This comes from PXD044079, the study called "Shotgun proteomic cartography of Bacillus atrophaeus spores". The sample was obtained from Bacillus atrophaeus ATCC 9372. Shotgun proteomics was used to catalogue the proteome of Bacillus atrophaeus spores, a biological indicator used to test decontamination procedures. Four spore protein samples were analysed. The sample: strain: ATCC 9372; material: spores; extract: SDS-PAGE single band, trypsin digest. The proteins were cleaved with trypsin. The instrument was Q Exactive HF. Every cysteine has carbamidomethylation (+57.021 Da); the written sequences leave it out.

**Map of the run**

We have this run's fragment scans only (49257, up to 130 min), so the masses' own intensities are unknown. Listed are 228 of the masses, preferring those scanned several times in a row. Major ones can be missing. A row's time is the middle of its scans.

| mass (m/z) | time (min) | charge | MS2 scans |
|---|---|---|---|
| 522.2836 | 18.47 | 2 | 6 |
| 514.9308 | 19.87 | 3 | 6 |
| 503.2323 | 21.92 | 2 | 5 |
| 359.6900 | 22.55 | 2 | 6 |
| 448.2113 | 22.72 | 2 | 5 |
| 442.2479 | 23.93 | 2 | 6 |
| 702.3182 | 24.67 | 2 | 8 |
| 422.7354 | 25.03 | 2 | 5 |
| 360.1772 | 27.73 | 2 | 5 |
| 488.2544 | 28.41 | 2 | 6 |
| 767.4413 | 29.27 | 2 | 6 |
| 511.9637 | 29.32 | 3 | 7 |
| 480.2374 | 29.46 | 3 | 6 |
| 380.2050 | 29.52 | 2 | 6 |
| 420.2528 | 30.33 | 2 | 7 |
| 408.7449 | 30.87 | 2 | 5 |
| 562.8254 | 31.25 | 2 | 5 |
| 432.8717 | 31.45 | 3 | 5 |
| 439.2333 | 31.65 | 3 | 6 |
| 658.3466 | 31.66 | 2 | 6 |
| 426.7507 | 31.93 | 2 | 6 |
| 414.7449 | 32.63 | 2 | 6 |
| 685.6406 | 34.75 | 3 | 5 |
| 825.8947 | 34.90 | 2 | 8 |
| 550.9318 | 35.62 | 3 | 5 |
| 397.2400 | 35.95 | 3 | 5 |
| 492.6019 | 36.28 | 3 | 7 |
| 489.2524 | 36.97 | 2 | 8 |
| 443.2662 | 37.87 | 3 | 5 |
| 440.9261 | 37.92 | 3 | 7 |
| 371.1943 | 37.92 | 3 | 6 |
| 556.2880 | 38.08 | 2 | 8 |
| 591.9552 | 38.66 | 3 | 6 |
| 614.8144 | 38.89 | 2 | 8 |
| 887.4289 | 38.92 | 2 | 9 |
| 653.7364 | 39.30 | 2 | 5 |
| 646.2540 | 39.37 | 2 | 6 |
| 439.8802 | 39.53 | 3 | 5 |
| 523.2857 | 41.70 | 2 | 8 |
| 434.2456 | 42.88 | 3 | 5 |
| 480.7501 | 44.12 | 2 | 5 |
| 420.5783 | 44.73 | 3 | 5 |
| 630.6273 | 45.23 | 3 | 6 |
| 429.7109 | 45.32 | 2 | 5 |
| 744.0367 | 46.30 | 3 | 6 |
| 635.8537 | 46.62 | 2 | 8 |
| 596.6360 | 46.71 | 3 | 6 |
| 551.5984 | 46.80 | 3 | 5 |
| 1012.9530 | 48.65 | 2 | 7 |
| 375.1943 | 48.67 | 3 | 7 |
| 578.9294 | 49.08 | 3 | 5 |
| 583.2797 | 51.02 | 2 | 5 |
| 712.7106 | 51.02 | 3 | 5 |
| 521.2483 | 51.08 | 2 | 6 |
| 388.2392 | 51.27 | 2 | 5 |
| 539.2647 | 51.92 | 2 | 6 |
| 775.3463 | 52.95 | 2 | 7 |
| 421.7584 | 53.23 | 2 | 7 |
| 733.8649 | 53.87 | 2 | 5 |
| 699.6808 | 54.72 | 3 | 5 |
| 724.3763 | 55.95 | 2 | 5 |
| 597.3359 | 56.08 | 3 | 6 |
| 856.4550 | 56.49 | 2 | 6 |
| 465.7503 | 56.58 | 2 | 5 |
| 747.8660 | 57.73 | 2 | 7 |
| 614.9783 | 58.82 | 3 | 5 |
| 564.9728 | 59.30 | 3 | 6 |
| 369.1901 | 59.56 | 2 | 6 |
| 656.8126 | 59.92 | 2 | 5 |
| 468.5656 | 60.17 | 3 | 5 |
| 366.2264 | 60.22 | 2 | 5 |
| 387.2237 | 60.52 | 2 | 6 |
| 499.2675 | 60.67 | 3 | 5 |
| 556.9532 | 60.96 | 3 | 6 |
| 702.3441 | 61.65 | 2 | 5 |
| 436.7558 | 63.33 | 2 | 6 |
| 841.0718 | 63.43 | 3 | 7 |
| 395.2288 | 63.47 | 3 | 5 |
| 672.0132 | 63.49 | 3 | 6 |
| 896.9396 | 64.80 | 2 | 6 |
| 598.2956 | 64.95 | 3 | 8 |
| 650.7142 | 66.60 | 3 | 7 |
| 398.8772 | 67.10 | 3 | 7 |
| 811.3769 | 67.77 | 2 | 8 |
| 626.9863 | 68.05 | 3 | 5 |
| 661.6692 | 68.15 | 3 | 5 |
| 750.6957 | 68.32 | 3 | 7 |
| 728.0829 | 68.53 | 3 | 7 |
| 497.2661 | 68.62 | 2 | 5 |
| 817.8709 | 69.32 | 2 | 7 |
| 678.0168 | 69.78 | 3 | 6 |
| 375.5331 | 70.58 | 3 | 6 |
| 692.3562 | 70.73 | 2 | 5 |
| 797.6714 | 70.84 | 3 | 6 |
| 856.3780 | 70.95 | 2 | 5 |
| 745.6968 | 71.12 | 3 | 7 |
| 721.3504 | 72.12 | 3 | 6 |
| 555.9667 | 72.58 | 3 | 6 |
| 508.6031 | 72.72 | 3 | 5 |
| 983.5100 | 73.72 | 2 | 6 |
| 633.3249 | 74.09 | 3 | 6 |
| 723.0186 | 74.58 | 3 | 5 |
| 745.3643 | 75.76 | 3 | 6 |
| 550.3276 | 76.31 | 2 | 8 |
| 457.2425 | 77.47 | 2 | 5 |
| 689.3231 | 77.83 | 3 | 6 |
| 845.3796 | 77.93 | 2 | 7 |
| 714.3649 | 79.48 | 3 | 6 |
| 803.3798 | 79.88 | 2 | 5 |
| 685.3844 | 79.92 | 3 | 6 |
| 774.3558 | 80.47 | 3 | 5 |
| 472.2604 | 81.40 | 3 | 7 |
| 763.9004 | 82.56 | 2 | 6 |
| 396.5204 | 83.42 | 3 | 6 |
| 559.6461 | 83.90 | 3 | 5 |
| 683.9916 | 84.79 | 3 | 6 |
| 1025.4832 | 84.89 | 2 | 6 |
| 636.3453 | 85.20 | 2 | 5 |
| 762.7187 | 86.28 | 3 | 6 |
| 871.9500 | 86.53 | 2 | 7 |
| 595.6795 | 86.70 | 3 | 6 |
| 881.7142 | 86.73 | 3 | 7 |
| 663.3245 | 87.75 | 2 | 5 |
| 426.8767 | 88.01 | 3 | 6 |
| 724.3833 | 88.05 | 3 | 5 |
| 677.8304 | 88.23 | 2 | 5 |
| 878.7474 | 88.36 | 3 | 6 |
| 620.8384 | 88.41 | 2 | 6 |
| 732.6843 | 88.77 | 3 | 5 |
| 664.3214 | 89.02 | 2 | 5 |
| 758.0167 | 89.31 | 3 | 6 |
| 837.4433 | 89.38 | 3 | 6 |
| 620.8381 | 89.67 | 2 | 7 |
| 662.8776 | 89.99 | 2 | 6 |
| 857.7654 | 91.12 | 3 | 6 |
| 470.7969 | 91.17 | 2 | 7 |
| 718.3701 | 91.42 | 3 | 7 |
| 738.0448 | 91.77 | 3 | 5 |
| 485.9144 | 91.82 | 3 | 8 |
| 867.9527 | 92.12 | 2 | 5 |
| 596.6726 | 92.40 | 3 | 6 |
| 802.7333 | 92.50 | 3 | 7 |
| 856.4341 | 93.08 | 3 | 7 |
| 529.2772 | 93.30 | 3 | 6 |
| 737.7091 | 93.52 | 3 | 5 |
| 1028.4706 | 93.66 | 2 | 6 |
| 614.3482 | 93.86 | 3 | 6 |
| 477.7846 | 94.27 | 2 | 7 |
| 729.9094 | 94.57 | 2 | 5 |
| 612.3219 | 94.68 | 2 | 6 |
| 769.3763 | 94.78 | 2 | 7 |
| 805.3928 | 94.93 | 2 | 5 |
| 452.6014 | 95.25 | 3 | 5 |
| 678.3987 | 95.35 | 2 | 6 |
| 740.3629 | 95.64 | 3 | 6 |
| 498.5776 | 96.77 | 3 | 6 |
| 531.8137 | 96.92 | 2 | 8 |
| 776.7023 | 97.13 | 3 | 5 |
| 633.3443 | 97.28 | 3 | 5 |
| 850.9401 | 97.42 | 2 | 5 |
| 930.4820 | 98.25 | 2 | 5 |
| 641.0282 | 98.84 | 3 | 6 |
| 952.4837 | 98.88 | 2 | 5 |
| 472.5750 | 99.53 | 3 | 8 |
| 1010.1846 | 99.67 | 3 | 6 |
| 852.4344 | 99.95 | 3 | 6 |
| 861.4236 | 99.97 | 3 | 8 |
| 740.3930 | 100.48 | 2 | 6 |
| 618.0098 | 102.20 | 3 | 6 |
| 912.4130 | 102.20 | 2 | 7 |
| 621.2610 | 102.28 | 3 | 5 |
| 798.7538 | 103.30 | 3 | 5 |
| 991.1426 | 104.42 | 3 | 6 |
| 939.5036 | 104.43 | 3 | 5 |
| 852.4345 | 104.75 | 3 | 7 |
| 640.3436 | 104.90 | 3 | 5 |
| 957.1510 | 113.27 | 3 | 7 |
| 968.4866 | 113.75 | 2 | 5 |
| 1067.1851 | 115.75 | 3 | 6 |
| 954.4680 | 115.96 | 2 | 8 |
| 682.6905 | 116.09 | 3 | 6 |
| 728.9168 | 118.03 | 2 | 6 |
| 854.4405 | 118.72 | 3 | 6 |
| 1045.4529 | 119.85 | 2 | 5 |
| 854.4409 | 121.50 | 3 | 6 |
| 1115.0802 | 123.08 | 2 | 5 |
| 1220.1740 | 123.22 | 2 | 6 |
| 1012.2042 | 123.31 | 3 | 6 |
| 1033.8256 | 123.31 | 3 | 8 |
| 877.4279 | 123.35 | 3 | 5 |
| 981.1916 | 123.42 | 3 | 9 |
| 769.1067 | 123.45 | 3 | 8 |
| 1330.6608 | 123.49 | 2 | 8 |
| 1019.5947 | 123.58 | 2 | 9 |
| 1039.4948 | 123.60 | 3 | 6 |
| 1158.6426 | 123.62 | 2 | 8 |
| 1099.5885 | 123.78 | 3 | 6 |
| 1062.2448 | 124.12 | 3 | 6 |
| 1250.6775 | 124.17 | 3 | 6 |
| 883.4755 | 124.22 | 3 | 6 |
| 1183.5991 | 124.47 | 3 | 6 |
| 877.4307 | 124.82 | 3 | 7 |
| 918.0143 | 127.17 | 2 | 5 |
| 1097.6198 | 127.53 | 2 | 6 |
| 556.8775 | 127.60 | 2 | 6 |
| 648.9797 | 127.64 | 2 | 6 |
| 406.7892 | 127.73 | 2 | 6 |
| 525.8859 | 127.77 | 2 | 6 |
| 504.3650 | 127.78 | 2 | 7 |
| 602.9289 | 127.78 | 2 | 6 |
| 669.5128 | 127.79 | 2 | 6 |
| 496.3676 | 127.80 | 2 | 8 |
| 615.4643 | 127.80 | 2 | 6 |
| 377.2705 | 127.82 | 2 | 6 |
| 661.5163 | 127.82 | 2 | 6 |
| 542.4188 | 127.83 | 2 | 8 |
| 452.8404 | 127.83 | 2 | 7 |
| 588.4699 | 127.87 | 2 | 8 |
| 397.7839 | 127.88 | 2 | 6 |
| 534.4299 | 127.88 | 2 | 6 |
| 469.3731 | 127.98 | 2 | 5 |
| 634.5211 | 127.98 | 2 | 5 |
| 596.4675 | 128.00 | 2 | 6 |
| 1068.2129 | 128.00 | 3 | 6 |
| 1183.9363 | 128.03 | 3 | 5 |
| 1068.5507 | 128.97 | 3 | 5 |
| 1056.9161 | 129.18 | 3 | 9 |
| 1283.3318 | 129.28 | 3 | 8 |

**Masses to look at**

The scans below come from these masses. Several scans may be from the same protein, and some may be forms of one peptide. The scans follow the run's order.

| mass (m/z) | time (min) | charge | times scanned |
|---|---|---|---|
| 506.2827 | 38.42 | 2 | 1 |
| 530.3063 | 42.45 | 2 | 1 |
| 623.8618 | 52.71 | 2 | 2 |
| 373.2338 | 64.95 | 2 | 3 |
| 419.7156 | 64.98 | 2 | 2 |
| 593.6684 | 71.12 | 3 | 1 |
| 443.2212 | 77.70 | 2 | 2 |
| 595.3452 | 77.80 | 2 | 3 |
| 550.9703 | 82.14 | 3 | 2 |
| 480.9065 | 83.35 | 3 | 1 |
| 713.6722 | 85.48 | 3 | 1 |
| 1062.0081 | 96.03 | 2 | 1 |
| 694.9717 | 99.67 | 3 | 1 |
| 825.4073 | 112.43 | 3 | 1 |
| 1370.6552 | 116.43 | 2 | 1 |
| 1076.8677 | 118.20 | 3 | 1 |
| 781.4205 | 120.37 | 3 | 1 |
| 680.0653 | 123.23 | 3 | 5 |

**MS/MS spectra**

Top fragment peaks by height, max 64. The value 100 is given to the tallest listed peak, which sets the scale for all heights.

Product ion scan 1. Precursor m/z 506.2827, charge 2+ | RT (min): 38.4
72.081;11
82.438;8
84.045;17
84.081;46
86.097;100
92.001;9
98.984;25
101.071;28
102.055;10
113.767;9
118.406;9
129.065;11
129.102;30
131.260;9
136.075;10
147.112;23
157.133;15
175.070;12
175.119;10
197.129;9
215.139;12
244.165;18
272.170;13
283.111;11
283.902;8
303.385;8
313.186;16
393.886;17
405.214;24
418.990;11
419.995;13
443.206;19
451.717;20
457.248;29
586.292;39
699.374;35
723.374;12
Matched peaks: 84.045: imm(E-H2O), 86.097: imm(L/I), 101.071: imm(Q), 102.055: imm(E), 157.133: a(2), 175.119: y(1), 272.170: y(2), 313.186: b(3), 405.214: y(7)-H2O(2+), 457.248: y(4), 586.292: y(5), 699.374: y(6), 723.374: b(7)-NH3
Call: LAQLEGQPR
Certainty: 0.99
Competing matches: none
Protein: Response regulator aspartate phosphatase (BATR1942_16300, A0ABM5M287)

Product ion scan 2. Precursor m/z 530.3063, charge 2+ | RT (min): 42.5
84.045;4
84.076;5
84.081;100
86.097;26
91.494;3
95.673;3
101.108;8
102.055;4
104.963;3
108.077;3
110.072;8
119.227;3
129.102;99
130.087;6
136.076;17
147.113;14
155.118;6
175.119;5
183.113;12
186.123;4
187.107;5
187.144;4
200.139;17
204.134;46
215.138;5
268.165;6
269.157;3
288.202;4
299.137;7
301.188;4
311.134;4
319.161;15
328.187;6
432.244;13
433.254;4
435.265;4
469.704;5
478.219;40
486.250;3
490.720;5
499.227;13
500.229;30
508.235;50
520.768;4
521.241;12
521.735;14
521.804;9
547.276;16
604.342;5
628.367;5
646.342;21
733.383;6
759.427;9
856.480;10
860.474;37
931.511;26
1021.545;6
Matched peaks: 84.081: imm(K-NH3), 86.097: imm(L/I), 101.108: a(1), 129.102: y(1)-H2O, 130.087: y(1)-NH3, 147.113: y(1), 183.113: b(2)-NH3, 186.123: y(2)-H2O, 187.107: y(2)-NH3, 200.139: b(2), 204.134: y(2), 301.188: b(3), 319.161: y(3), 328.187: int LVD, 432.244: y(4), 547.276: y(5), 628.367: b(6), 646.342: y(6), 759.427: y(7), 856.480: b(8), 860.474: y(8), 931.511: y(9)
Call: KATLVDIDGK
Certainty: 0.99
Competing matches: none
Protein: Polyamine aminopropyltransferase (speE, A0ABN3ZF21)

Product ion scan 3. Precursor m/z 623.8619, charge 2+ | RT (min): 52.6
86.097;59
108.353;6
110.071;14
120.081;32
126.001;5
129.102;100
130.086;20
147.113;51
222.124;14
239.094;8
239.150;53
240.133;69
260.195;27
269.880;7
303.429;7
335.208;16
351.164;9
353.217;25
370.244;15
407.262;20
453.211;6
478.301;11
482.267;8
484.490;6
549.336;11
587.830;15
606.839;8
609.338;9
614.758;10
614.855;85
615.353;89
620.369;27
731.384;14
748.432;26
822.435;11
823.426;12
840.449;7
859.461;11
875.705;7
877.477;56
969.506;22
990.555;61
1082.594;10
Matched peaks: 86.097: imm(L/I), 120.081: imm(F), 129.102: y(1)-H2O, 130.086: y(1)-NH3, 147.113: y(1), 239.150: b(2)-H2O, 240.133: b(2)-NH3, 260.195: y(2), 353.217: b(3)-NH3, 370.244: b(3), 407.262: y(3), 478.301: y(4), 482.267: b(4)-NH3, 549.336: y(5), 609.338: b(5)-H2O, 614.855: precursor-H2O(2+), 615.353: precursor-NH3(2+), 620.369: y(6), 748.432: y(7), 822.435: b(8)-H2O, 823.426: b(8)-NH3, 840.449: b(8), 859.461: y(8)-H2O, 877.477: y(8), 969.506: b(9)-H2O, 990.555: y(9), 1082.594: b(10)-H2O
Call: QKIEQAAAFIK
Certainty: 0.99
Competing matches: none
Protein: Purine nucleoside phosphorylase (BATR1942_10025, A0ABN3ZAJ5)

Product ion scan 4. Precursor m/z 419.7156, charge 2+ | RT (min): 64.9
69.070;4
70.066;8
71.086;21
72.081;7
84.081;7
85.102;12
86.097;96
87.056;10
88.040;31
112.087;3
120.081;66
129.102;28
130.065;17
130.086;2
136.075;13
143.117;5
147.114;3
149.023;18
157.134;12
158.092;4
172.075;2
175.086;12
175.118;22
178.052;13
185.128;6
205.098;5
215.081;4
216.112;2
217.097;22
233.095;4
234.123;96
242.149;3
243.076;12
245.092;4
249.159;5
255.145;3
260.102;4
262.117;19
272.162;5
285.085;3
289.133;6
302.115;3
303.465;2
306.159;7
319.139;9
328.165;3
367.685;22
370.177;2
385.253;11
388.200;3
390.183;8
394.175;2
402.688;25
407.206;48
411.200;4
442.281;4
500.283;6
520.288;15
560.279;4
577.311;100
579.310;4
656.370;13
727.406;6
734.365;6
Matched peaks: 86.097: imm(L/I), 87.056: a(1), 112.087: imm(R-NH3), 120.081: imm(F), 158.092: y(1)-NH3, 175.118: y(1), 205.098: int FG, 233.095: int TM, 234.123: a(2), 245.092: b(2)-NH3, 262.117: b(2), 272.162: int GIT, 289.133: y(2)-NH3, 302.115: b(3)-NH3, 306.159: y(2), 319.139: b(3), 390.183: y(3)-NH3, 407.206: y(3), 411.200: precursor-NH3(2+), 520.288: y(4), 560.279: y(5)-NH3, 577.311: y(5)
Call: NFGITMR
Certainty: 0.99
Competing matches: none
Protein: Polyamine aminopropyltransferase (speE, A0ABN3ZF21)

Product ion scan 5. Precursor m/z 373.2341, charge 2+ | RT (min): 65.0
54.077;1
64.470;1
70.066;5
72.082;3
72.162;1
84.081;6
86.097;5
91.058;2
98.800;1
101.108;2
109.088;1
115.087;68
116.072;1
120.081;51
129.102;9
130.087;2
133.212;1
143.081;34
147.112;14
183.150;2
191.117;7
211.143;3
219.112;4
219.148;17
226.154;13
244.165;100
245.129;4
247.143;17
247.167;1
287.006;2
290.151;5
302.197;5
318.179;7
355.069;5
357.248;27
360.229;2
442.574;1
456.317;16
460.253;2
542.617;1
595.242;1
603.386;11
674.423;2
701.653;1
Matched peaks: 70.066: imm(P), 72.082: imm(V), 84.081: imm(K-NH3), 86.097: imm(L/I), 101.108: imm(K), 115.087: a(2), 120.081: imm(F), 129.102: y(1)-H2O, 130.087: y(1)-NH3, 143.081: b(2), 147.112: y(1), 183.150: int LP-CO, 191.117: int AF-CO, 211.143: int LP, 219.112: int AF, 219.148: int FV-CO, 226.154: y(2)-H2O, 244.165: y(2), 247.143: int FV, 290.151: b(3), 302.197: y(5)(2+), 318.179: int AFV, 357.248: y(3), 360.229: int FVL, 456.317: y(4), 603.386: y(5), 674.423: y(6)
Call: AAFVLPK
Certainty: 0.99
Competing matches: none
Protein: Polyamine aminopropyltransferase (speE, A0ABN3ZF21)

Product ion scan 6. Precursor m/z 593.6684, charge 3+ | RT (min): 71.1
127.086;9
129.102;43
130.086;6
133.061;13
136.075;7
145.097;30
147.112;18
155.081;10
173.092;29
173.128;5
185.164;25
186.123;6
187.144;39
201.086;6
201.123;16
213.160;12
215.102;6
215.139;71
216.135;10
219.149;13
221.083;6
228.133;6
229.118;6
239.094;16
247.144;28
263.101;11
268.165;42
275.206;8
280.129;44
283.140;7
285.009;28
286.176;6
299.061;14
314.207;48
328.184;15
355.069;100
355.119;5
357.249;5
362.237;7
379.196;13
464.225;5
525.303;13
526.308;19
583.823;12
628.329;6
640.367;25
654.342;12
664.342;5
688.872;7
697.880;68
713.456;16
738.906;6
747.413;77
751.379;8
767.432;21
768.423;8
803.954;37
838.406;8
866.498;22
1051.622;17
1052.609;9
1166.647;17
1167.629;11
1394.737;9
Matched peaks: 129.102: y(1)-H2O, 130.086: y(1)-NH3, 136.075: imm(Y), 145.097: a(2), 147.112: y(1), 155.081: b(2)-H2O, 173.092: b(2), 185.164: int LV-CO, 186.123: int GK, 187.144: int TL-CO, 201.123: int DI-CO, 213.160: int LV, 215.102: int VD, 215.139: int TL, 216.135: int SK, 229.118: int DI, 268.165: b(3)-H2O, 275.206: y(2), 286.176: b(3), 314.207: int TLV, 328.184: int LVD, 362.237: y(3), 379.196: int YSK, 525.303: y(4), 526.308: y(9)(2+), 583.823: y(10)(2+), 640.367: y(11)(2+), 654.342: y(5), 688.872: y(12)-H2O(2+), 697.880: y(12)(2+), 738.906: y(13)-NH3(2+), 747.413: y(13)(2+), 767.432: y(6), 803.954: y(14)(2+), 866.498: y(7), 1051.622: y(9), 1166.647: y(10), 1394.737: y(12)
Call: ATLVDIDGKVIEYSKK
Certainty: 0.99
Competing matches: none
Protein: Polyamine aminopropyltransferase (speE, A0ABN3ZF21)

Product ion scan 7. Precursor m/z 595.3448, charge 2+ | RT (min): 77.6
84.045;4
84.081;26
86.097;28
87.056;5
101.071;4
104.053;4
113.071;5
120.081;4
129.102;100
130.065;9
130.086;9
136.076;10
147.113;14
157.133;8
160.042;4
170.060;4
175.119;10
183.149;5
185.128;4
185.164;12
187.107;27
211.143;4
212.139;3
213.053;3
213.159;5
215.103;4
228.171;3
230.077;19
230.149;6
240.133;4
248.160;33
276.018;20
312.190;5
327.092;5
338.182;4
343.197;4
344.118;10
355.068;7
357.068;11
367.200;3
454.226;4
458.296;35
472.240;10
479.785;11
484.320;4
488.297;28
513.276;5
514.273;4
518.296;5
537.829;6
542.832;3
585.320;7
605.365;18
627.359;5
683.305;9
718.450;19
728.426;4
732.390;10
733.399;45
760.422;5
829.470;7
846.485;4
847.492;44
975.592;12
Matched peaks: 84.045: imm(E-H2O), 84.081: imm(K-NH3), 86.097: imm(L/I), 120.081: imm(F), 129.102: y(1)-H2O, 130.086: y(1)-NH3, 147.113: y(1), 183.149: int PI-CO, 187.107: a(2), 211.143: int PI, 215.103: b(2), 228.171: int VK, 230.149: y(2)-H2O, 248.160: y(2), 312.190: int PIT, 343.197: b(3), 454.226: b(4)-H2O, 458.296: y(4), 472.240: b(4), 479.785: y(8)-NH3(2+), 488.297: y(8)(2+), 518.296: int KEIF, 537.829: y(9)(2+), 585.320: b(5), 605.365: y(5), 718.450: y(6), 732.390: b(6), 847.492: y(7), 975.592: y(8)
Call: DVKEIFPITK
Certainty: 0.99
Competing matches: none
Protein: Polyamine aminopropyltransferase (speE, A0ABN3ZF21)

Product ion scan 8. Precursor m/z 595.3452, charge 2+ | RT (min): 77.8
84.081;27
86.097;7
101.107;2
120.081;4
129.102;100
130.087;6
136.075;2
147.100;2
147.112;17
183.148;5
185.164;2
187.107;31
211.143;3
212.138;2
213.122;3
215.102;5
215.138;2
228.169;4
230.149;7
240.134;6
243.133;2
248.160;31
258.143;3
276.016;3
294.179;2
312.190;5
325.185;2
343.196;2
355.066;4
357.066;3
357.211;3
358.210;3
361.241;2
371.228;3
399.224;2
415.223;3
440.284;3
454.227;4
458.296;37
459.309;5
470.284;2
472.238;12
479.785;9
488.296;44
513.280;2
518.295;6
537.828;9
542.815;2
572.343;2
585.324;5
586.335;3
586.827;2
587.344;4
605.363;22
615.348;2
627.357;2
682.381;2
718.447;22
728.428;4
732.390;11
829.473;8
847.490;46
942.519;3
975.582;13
Same precursor as scan 7 and at about the same time. Shared peaks include that scan's y(2), y(4), y(5), y(6), y(7), y(8), y(8)(2+) and y(9)(2+).
Matched peaks: 84.081: imm(K-NH3), 86.097: imm(L/I), 101.107: imm(K), 120.081: imm(F), 129.102: y(1)-H2O, 130.087: y(1)-NH3, 147.112: y(1), 183.148: int PI-CO, 187.107: a(2), 211.143: int PI, 215.102: b(2), 215.138: int IT, 228.169: int VK, 230.149: y(2)-H2O, 240.134: int KE-H2O, 243.133: int EI, 248.160: y(2), 258.143: int KE, 294.179: y(5)-H2O(2+), 312.190: int PIT, 325.185: b(3)-H2O, 343.196: b(3), 357.211: int VKE, 358.210: int IFP, 361.241: y(3), 371.228: int KEI, 415.223: b(7)(2+), 440.284: y(4)-H2O, 454.227: b(4)-H2O, 458.296: y(4), 472.238: b(4), 479.785: y(8)-NH3(2+), 488.296: y(8)(2+), 513.280: b(9)-H2O(2+), 518.295: int KEIF, 537.828: y(9)(2+), 585.324: b(5), 586.335: precursor-H2O(2+), 586.827: precursor-NH3(2+), 605.363: y(5), 718.447: y(6), 732.390: b(6), 829.473: y(7)-H2O, 847.490: y(7), 942.519: b(8), 975.582: y(8)
Call: DVKEIFPITK
Certainty: 0.99
Competing matches: none
Protein: Polyamine aminopropyltransferase (speE, A0ABN3ZF21)

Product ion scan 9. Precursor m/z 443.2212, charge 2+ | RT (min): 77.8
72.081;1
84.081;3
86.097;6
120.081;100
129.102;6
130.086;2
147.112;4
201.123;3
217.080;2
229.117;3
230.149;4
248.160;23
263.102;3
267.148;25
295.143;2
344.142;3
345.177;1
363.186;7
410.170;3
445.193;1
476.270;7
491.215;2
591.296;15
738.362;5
Matched peaks: 84.081: imm(K-NH3), 86.097: imm(L/I), 120.081: imm(F), 129.102: y(1)-H2O, 130.086: y(1)-NH3, 147.112: y(1), 201.123: int DI-CO, 217.080: int DT, 229.117: int DI, 230.149: y(2)-H2O, 248.160: y(2), 263.102: int FD, 267.148: a(2), 295.143: b(2), 344.142: int DID, 345.177: y(3)-H2O, 363.186: y(3), 410.170: b(3), 445.193: int DIDT, 476.270: y(4), 491.215: int FDID, 591.296: y(5), 738.362: y(6)
Call: FFDIDTK
Certainty: 0.99
Competing matches: none
Protein: Polyamine aminopropyltransferase (speE, A0ABN3ZF21)

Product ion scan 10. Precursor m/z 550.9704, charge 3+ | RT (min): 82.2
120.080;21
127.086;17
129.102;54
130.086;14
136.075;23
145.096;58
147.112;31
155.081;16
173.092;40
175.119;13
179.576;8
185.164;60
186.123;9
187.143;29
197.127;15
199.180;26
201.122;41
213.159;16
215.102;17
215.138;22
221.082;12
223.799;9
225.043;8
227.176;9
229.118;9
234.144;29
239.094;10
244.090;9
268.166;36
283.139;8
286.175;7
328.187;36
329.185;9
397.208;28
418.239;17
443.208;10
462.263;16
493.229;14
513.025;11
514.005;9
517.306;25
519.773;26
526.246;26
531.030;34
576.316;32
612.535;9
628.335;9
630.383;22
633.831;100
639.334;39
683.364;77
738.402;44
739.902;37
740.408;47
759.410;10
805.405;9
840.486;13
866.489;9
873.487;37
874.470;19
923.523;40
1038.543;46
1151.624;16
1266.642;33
Compared with scan 6, this peptide measures about 128.09 Da lighter. The peaks in common include scan 6's b(2), b(3) and y(1). Moved by the same mass: that scan's y(3) to 234.144 (y(2) here), y(4) to 397.208 (y(3) here), y(5) to 526.246 (y(4) here), y(6) to 639.334 (y(5) here), y(7) to 738.402 (y(6) here).
Matched peaks: 129.102: y(1)-H2O, 130.086: y(1)-NH3, 136.075: imm(Y), 145.096: a(2), 147.112: y(1), 155.081: b(2)-H2O, 173.092: b(2), 185.164: int LV-CO, 186.123: int GK, 187.143: int TL-CO, 197.127: int TL-H2O, 201.122: int DI-CO, 213.159: int LV, 215.102: int VD, 215.138: int TL, 229.118: int DI, 234.144: y(2), 268.166: b(3)-H2O, 286.175: b(3), 328.187: int LVD, 397.208: y(3), 443.208: int VDID, 462.263: y(8)(2+), 493.229: int IEYS, 519.773: y(9)(2+), 526.246: y(4), 576.316: y(10)(2+), 633.831: y(11)(2+), 639.334: y(5), 683.364: y(12)(2+), 738.402: y(6), 739.902: y(13)(2+), 740.408: y(13)(2+) 13C, 866.489: y(7), 923.523: y(8), 1038.543: y(9), 1151.624: y(10), 1266.642: y(11)
Call: ATLVDIDGKVIEYSK
Certainty: 0.99
Competing matches: none
Protein: Polyamine aminopropyltransferase (speE, A0ABN3ZF21)

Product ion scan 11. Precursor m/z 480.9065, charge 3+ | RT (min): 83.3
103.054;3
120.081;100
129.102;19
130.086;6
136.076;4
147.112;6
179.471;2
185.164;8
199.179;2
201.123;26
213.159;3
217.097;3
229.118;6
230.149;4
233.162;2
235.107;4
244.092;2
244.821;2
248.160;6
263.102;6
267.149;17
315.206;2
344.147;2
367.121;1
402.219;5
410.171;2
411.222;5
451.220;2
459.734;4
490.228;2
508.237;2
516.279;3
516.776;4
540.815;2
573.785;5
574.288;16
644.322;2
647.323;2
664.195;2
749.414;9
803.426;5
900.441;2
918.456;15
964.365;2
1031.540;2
Relative to scan 9, the neutral mass is about 555.27 Da heavier. The peaks in common include scan 9's b(3), y(1) and y(2). Shifted by that mass: that scan's y(3) to 918.456 (y(7) here), y(4) to 1031.540 (y(8) here).
Matched peaks: 120.081: imm(F), 129.102: y(1)-H2O, 130.086: y(1)-NH3, 136.076: imm(Y), 147.112: y(1), 201.123: int DI-CO, 229.118: int DI, 230.149: y(2)-H2O, 235.107: int FD-CO, 248.160: y(2), 263.102: int FD, 267.149: a(2), 344.147: int DID, 402.219: y(6)(2+), 410.171: b(3), 411.222: y(3), 451.220: y(7)-NH3(2+), 459.734: y(7)(2+), 508.237: int DTKY, 516.279: y(8)(2+), 516.776: y(8)(2+) 13C, 573.785: y(9)(2+), 574.288: y(4), 647.323: y(10)(2+), 803.426: y(6), 900.441: y(7)-H2O, 918.456: y(7), 1031.540: y(8)
Call: FFDIDTKYYTK
Certainty: 0.99
Competing matches: none
Protein: Polyamine aminopropyltransferase (speE, A0ABN3ZF21)

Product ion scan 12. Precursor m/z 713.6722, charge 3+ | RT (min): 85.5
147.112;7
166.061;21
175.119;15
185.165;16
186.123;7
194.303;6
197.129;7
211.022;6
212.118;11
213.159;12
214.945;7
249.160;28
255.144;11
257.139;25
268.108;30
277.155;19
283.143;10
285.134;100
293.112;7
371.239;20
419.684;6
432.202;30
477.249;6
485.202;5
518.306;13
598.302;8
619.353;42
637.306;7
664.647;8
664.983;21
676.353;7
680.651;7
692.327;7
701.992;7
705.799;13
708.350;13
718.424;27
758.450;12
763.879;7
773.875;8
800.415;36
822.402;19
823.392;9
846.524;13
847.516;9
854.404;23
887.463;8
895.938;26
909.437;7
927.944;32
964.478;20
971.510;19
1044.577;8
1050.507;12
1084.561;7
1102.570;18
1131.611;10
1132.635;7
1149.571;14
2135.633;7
Matched peaks: 175.119: y(1), 186.123: y(3)(2+), 197.129: int PV, 257.139: a(2), 285.134: b(2), 293.112: int YE, 371.239: y(3), 432.202: b(3), 518.306: y(4), 619.353: y(5), 664.647: y(16)(3+), 676.353: y(12)-CH4SO(2+), 708.350: y(12)(2+), 718.424: y(6), 822.402: y(14)-CH4SO(2+), 846.524: y(7), 854.404: y(14)(2+), 895.938: y(15)-CH4SO(2+), 927.944: y(15)(2+), 1044.577: y(9)-CH4SO, 1131.611: y(10)-CH4SO
Call: FHFYEGYSM[+15.9949]DKVTFPVR
Certainty: 0.99
Competing matches: none
Protein: Purine nucleoside phosphorylase (BATR1942_10025, A0ABN3ZAJ5)

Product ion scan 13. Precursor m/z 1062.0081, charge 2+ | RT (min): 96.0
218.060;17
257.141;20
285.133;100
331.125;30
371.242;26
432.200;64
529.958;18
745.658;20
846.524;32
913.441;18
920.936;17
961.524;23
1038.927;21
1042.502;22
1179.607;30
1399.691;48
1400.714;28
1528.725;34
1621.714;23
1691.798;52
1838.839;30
Compared with scan 12, this peptide measures about 15.99 Da lighter. The peaks in common include that scan's b(2), b(3), y(3) and y(7).
Matched peaks: 257.141: a(2), 285.133: b(2), 371.242: y(3), 432.200: b(3), 846.524: y(7), 1179.607: y(10), 1399.691: y(12), 1528.725: y(13), 1691.798: y(14)
Call: FHFYEGYSMDKVTFPVR
Certainty: 0.90
Competing matches: none
Protein: Purine nucleoside phosphorylase (BATR1942_10025, A0ABN3ZAJ5)

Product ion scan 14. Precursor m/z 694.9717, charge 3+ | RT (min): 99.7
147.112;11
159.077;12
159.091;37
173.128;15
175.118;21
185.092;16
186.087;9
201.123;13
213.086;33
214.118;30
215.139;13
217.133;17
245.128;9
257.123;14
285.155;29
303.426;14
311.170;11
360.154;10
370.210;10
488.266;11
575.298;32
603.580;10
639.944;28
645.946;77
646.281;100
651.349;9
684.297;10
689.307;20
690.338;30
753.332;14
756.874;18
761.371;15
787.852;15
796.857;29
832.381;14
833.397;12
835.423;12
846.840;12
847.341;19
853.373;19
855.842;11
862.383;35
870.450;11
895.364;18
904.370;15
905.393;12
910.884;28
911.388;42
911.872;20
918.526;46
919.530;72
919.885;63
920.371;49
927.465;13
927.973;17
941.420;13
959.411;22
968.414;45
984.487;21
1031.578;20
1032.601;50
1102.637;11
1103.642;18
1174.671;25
Matched peaks: 147.112: y(1), 217.133: a(2), 245.128: b(2), 360.154: b(3), 645.946: y(17)(3+), 646.281: y(17)(3+) 13C, 689.307: precursor-NH3(3+), 753.332: y(13)(2+), 787.852: y(14)-H2O(2+), 796.857: y(14)(2+), 853.373: y(15)-H2O(2+), 862.383: y(15)(2+), 895.364: b(16)-H2O(2+), 904.370: b(16)(2+), 910.884: y(16)-H2O(2+), 911.388: y(16)-NH3(2+), 919.885: y(16)(2+), 959.411: y(17)-H2O(2+), 968.414: y(17)(2+), 1031.578: y(9)
Call: FPDMSSAYDKDLSQLAEK with a calcium ion in place of two protons (+37.947 Da) (unlocalised)
Certainty: 0.40
Competing matches: none
Protein: Purine nucleoside phosphorylase (BATR1942_10025, A0ABN3ZAJ5), if the peptide is right

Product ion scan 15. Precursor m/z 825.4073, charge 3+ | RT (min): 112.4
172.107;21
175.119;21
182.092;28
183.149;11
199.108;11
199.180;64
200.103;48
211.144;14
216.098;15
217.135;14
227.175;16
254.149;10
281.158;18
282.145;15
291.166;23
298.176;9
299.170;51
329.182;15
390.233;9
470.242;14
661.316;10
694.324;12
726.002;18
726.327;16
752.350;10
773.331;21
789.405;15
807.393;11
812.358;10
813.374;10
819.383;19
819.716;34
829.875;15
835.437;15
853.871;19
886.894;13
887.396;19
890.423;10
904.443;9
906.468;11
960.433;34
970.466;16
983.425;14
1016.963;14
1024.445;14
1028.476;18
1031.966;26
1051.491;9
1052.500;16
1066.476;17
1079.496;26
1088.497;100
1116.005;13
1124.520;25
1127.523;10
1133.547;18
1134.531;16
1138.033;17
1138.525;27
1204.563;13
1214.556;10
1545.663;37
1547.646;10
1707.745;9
Matched peaks: 175.119: y(1), 199.180: a(2), 216.098: int GSA, 227.175: b(2), 329.182: int IGSA, 661.316: y(5), 773.331: y(12)(2+), 789.405: y(6), 819.716: precursor-NH3(3+), 829.875: y(13)(2+), 886.894: y(14)(2+), 887.396: y(7)-NH3, 904.443: y(7), 960.433: y(15)(2+), 1016.963: y(16)(2+), 1051.491: y(8), 1052.500: y(17)(2+), 1116.005: y(19)-NH3(2+), 1124.520: y(19)(2+), 1214.556: y(9), 1545.663: y(12)
Call: LIGSALFNIGNCYFDKEELDR
Certainty: 0.99
Competing matches: none
Protein: Response regulator aspartate phosphatase (BATR1942_16300, A0ABM5M287)

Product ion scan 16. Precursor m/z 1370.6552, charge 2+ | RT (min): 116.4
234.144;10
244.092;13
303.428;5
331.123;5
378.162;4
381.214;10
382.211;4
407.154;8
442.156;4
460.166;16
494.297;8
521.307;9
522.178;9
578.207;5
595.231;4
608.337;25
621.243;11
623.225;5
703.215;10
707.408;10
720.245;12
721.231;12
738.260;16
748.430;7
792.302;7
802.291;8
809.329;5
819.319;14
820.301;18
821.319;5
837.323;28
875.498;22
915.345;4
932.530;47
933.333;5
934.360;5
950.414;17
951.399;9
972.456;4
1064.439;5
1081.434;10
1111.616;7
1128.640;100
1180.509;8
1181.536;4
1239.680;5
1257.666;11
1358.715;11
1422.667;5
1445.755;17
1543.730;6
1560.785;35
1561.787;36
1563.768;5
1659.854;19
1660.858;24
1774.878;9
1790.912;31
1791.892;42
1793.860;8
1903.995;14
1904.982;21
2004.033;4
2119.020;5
Matched peaks: 234.144: y(2), 244.092: int EN, 331.123: b(3), 378.162: int YDV, 381.214: y(3), 407.154: int NEY, 442.156: b(4)-H2O, 460.166: b(4), 494.297: y(4), 521.307: int PVGPAV, 522.178: int NEYD, 595.231: a(5), 608.337: y(5), 623.225: b(5), 707.408: y(6), 720.245: b(6)-H2O, 721.231: b(6)-NH3, 738.260: b(6), 809.329: a(7), 819.319: b(7)-H2O, 820.301: b(7)-NH3, 837.323: b(7), 875.498: y(8), 932.530: y(9), 950.414: b(8), 1064.439: b(9)-NH3, 1081.434: b(9), 1111.616: y(11)-NH3, 1128.640: y(11), 1180.509: b(10), 1239.680: y(12)-H2O, 1257.666: y(12), 1358.715: y(13), 1445.755: y(14), 1560.785: y(15), 1561.787: y(15) 13C, 1659.854: y(16), 1660.858: y(16) 13C, 1790.912: y(17), 1903.995: y(18)
Call: SENEYDVIMVDSTEPVGPAVNLFSK
Certainty: 0.99
Competing matches: none
Protein: Polyamine aminopropyltransferase (speE, A0ABN3ZF21)

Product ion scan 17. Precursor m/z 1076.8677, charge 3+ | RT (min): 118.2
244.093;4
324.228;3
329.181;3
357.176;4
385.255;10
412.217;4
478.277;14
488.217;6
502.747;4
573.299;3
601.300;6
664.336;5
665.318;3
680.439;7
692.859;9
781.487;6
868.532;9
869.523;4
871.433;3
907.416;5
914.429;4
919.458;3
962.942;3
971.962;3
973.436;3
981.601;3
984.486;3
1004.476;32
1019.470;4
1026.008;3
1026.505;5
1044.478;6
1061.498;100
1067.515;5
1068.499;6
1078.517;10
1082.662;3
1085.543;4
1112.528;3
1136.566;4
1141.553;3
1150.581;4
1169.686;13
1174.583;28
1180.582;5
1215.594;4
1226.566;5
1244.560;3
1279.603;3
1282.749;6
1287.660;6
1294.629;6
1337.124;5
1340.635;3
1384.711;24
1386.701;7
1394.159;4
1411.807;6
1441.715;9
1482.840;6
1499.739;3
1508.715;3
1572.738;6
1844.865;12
Matched peaks: 244.093: b(3), 324.228: int PLI, 329.181: a(4), 357.176: b(4), 478.277: y(4), 488.217: b(5), 502.747: y(9)(2+), 601.300: b(6), 664.336: y(6), 692.859: y(13)(2+), 907.416: y(8), 914.429: b(17)-NH3(2+), 962.942: b(18)-NH3(2+), 1004.476: y(9), 1044.478: y(10)-NH3, 1061.498: y(10), 1067.515: b(10), 1141.553: y(21)-NH3(2+), 1174.583: y(11), 1180.582: b(11), 1287.660: y(12), 1294.629: b(12), 1384.711: y(13), 1441.715: b(13), 1572.738: b(14), 1844.865: b(17)
Call: AGDLMIITDHINFMGTNPLIGPNEADFGVR
Certainty: 0.99
Competing matches: none
Protein: Purine nucleoside phosphorylase (BATR1942_10025, A0ABN3ZAJ5)

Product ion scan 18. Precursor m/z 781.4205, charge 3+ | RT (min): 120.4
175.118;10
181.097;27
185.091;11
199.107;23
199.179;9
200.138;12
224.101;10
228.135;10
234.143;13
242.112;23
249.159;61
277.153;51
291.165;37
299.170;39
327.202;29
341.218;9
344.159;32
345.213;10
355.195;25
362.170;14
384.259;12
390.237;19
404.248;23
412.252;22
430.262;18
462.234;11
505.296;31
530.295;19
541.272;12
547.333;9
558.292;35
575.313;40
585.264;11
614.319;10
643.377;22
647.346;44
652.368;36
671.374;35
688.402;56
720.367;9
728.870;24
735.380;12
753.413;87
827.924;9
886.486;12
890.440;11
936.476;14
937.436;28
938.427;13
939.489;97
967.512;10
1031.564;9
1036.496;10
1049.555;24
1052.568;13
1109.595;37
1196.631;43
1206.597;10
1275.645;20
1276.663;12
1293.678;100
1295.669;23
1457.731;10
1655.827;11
Matched peaks: 181.097: int PT-H2O, 185.091: int PS, 199.107: int PT, 200.138: int NI-CO, 224.101: int PSG-H2O, 228.135: int NI, 234.143: y(2), 242.112: int PSG, 249.159: a(2), 277.153: b(2), 291.165: y(3), 299.170: int LAN, 344.159: int PTY-H2O, 355.195: int PSGL, 362.170: int PTY, 390.237: b(3), 404.248: y(4), 412.252: int LANI, 462.234: int YLAN, 505.296: y(5), 541.272: int PSGLW, 558.292: b(5)-NH3, 575.313: b(5), 647.346: y(12)(2+), 652.368: y(6), 671.374: b(6)-NH3, 688.402: b(6), 720.367: y(13)-NH3(2+), 728.870: y(13)(2+), 753.413: y(7), 827.924: y(15)(2+), 939.489: y(8), 1031.564: b(9)-H2O, 1049.555: b(9), 1052.568: y(9), 1109.595: y(10), 1196.631: y(11), 1276.663: y(12)-NH3, 1293.678: y(12)
Call: LYLANIPTYPSGLWTFTIGSK
Certainty: 0.99
Competing matches: none
Protein: Polyamine aminopropyltransferase (speE, A0ABN3ZF21)

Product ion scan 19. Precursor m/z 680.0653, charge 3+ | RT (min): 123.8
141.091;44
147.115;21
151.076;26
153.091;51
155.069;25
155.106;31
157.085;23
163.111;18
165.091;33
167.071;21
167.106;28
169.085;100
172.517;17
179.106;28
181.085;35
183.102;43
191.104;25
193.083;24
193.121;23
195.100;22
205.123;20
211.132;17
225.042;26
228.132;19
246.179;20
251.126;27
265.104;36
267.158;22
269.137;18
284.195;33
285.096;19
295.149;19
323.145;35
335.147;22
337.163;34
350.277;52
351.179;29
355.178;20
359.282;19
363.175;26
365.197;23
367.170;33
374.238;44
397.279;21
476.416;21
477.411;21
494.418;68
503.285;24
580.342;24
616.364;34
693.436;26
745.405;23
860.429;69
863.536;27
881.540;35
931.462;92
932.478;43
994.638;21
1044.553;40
Matched peaks: 147.115: y(1), 228.132: int GLG, 246.179: y(2), 284.195: b(3), 374.238: y(4), 397.279: b(4), 503.285: y(5), 616.364: y(6), 745.405: y(7), 860.429: y(8), 863.536: b(10)-H2O, 881.540: b(10), 931.462: y(9), 1044.553: y(10)
Call: IGLILGSGLGILADEIEGAVK
Certainty: 0.99
Competing matches: none
Protein: Purine nucleoside phosphorylase (BATR1942_10025, A0ABN3ZAJ5)

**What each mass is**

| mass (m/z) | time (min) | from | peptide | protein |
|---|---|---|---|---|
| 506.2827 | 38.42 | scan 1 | LAQLEGQPR | Response regulator aspartate phosphatase (A0ABM5M287) |
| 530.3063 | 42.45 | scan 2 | KATLVDIDGK | speE |
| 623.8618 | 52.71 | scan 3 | QKIEQAAAFIK | Purine nucleoside phosphorylase (A0ABN3ZAJ5) |
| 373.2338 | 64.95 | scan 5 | AAFVLPK | speE |
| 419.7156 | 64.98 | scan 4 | NFGITMR | speE |
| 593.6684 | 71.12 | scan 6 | ATLVDIDGKVIEYSKK | speE |
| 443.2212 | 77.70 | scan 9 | FFDIDTK | speE |
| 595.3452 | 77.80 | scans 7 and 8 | DVKEIFPITK | speE |
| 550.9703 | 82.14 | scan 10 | ATLVDIDGKVIEYSK | speE |
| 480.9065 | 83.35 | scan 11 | FFDIDTKYYTK | speE |
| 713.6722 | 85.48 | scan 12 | FHFYEGYSM[+15.9949]DKVTFPVR | Purine nucleoside phosphorylase (A0ABN3ZAJ5) |
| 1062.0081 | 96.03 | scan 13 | FHFYEGYSMDKVTFPVR | Purine nucleoside phosphorylase (A0ABN3ZAJ5) |
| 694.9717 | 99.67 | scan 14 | FPDMSSAYDKDLSQLAEK + a calcium ion in place of two protons (+37.947 Da) (site open) (only a guess) | Purine nucleoside phosphorylase (A0ABN3ZAJ5), if the peptide is right |
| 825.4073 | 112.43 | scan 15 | LIGSALFNIGNCYFDKEELDR | Response regulator aspartate phosphatase (A0ABM5M287) |
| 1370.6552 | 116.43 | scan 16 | SENEYDVIMVDSTEPVGPAVNLFSK | speE |
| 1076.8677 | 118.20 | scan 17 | AGDLMIITDHINFMGTNPLIGPNEADFGVR | Purine nucleoside phosphorylase (A0ABN3ZAJ5) |
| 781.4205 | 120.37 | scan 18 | LYLANIPTYPSGLWTFTIGSK | speE |
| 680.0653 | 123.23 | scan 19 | IGLILGSGLGILADEIEGAVK | Purine nucleoside phosphorylase (A0ABN3ZAJ5) |

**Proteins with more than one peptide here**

- Scans 1 and 15: 2 peptides of Response regulator aspartate phosphatase (BATR1942_16300, A0ABM5M287). These scans cover residues 210-239 of its 377 residues.
- Scans 2, 4, 5, 6, 7, 8, 9, 10, 11, 16 and 18: 10 peptides of Polyamine aminopropyltransferase (speE, A0ABN3ZF21). These scans cover residues 13-19, 102-118, 146-170, 206-236, 248-258 and 263-269 of its 276 residues.
- Scans 3, 12, 13, 17 and 19: 4 peptides of Purine nucleoside phosphorylase (BATR1942_10025, A0ABN3ZAJ5). These scans cover residues 3-13, 22-42, 80-96 and 121-150 of its 271 residues. Scan 14 may belong here too.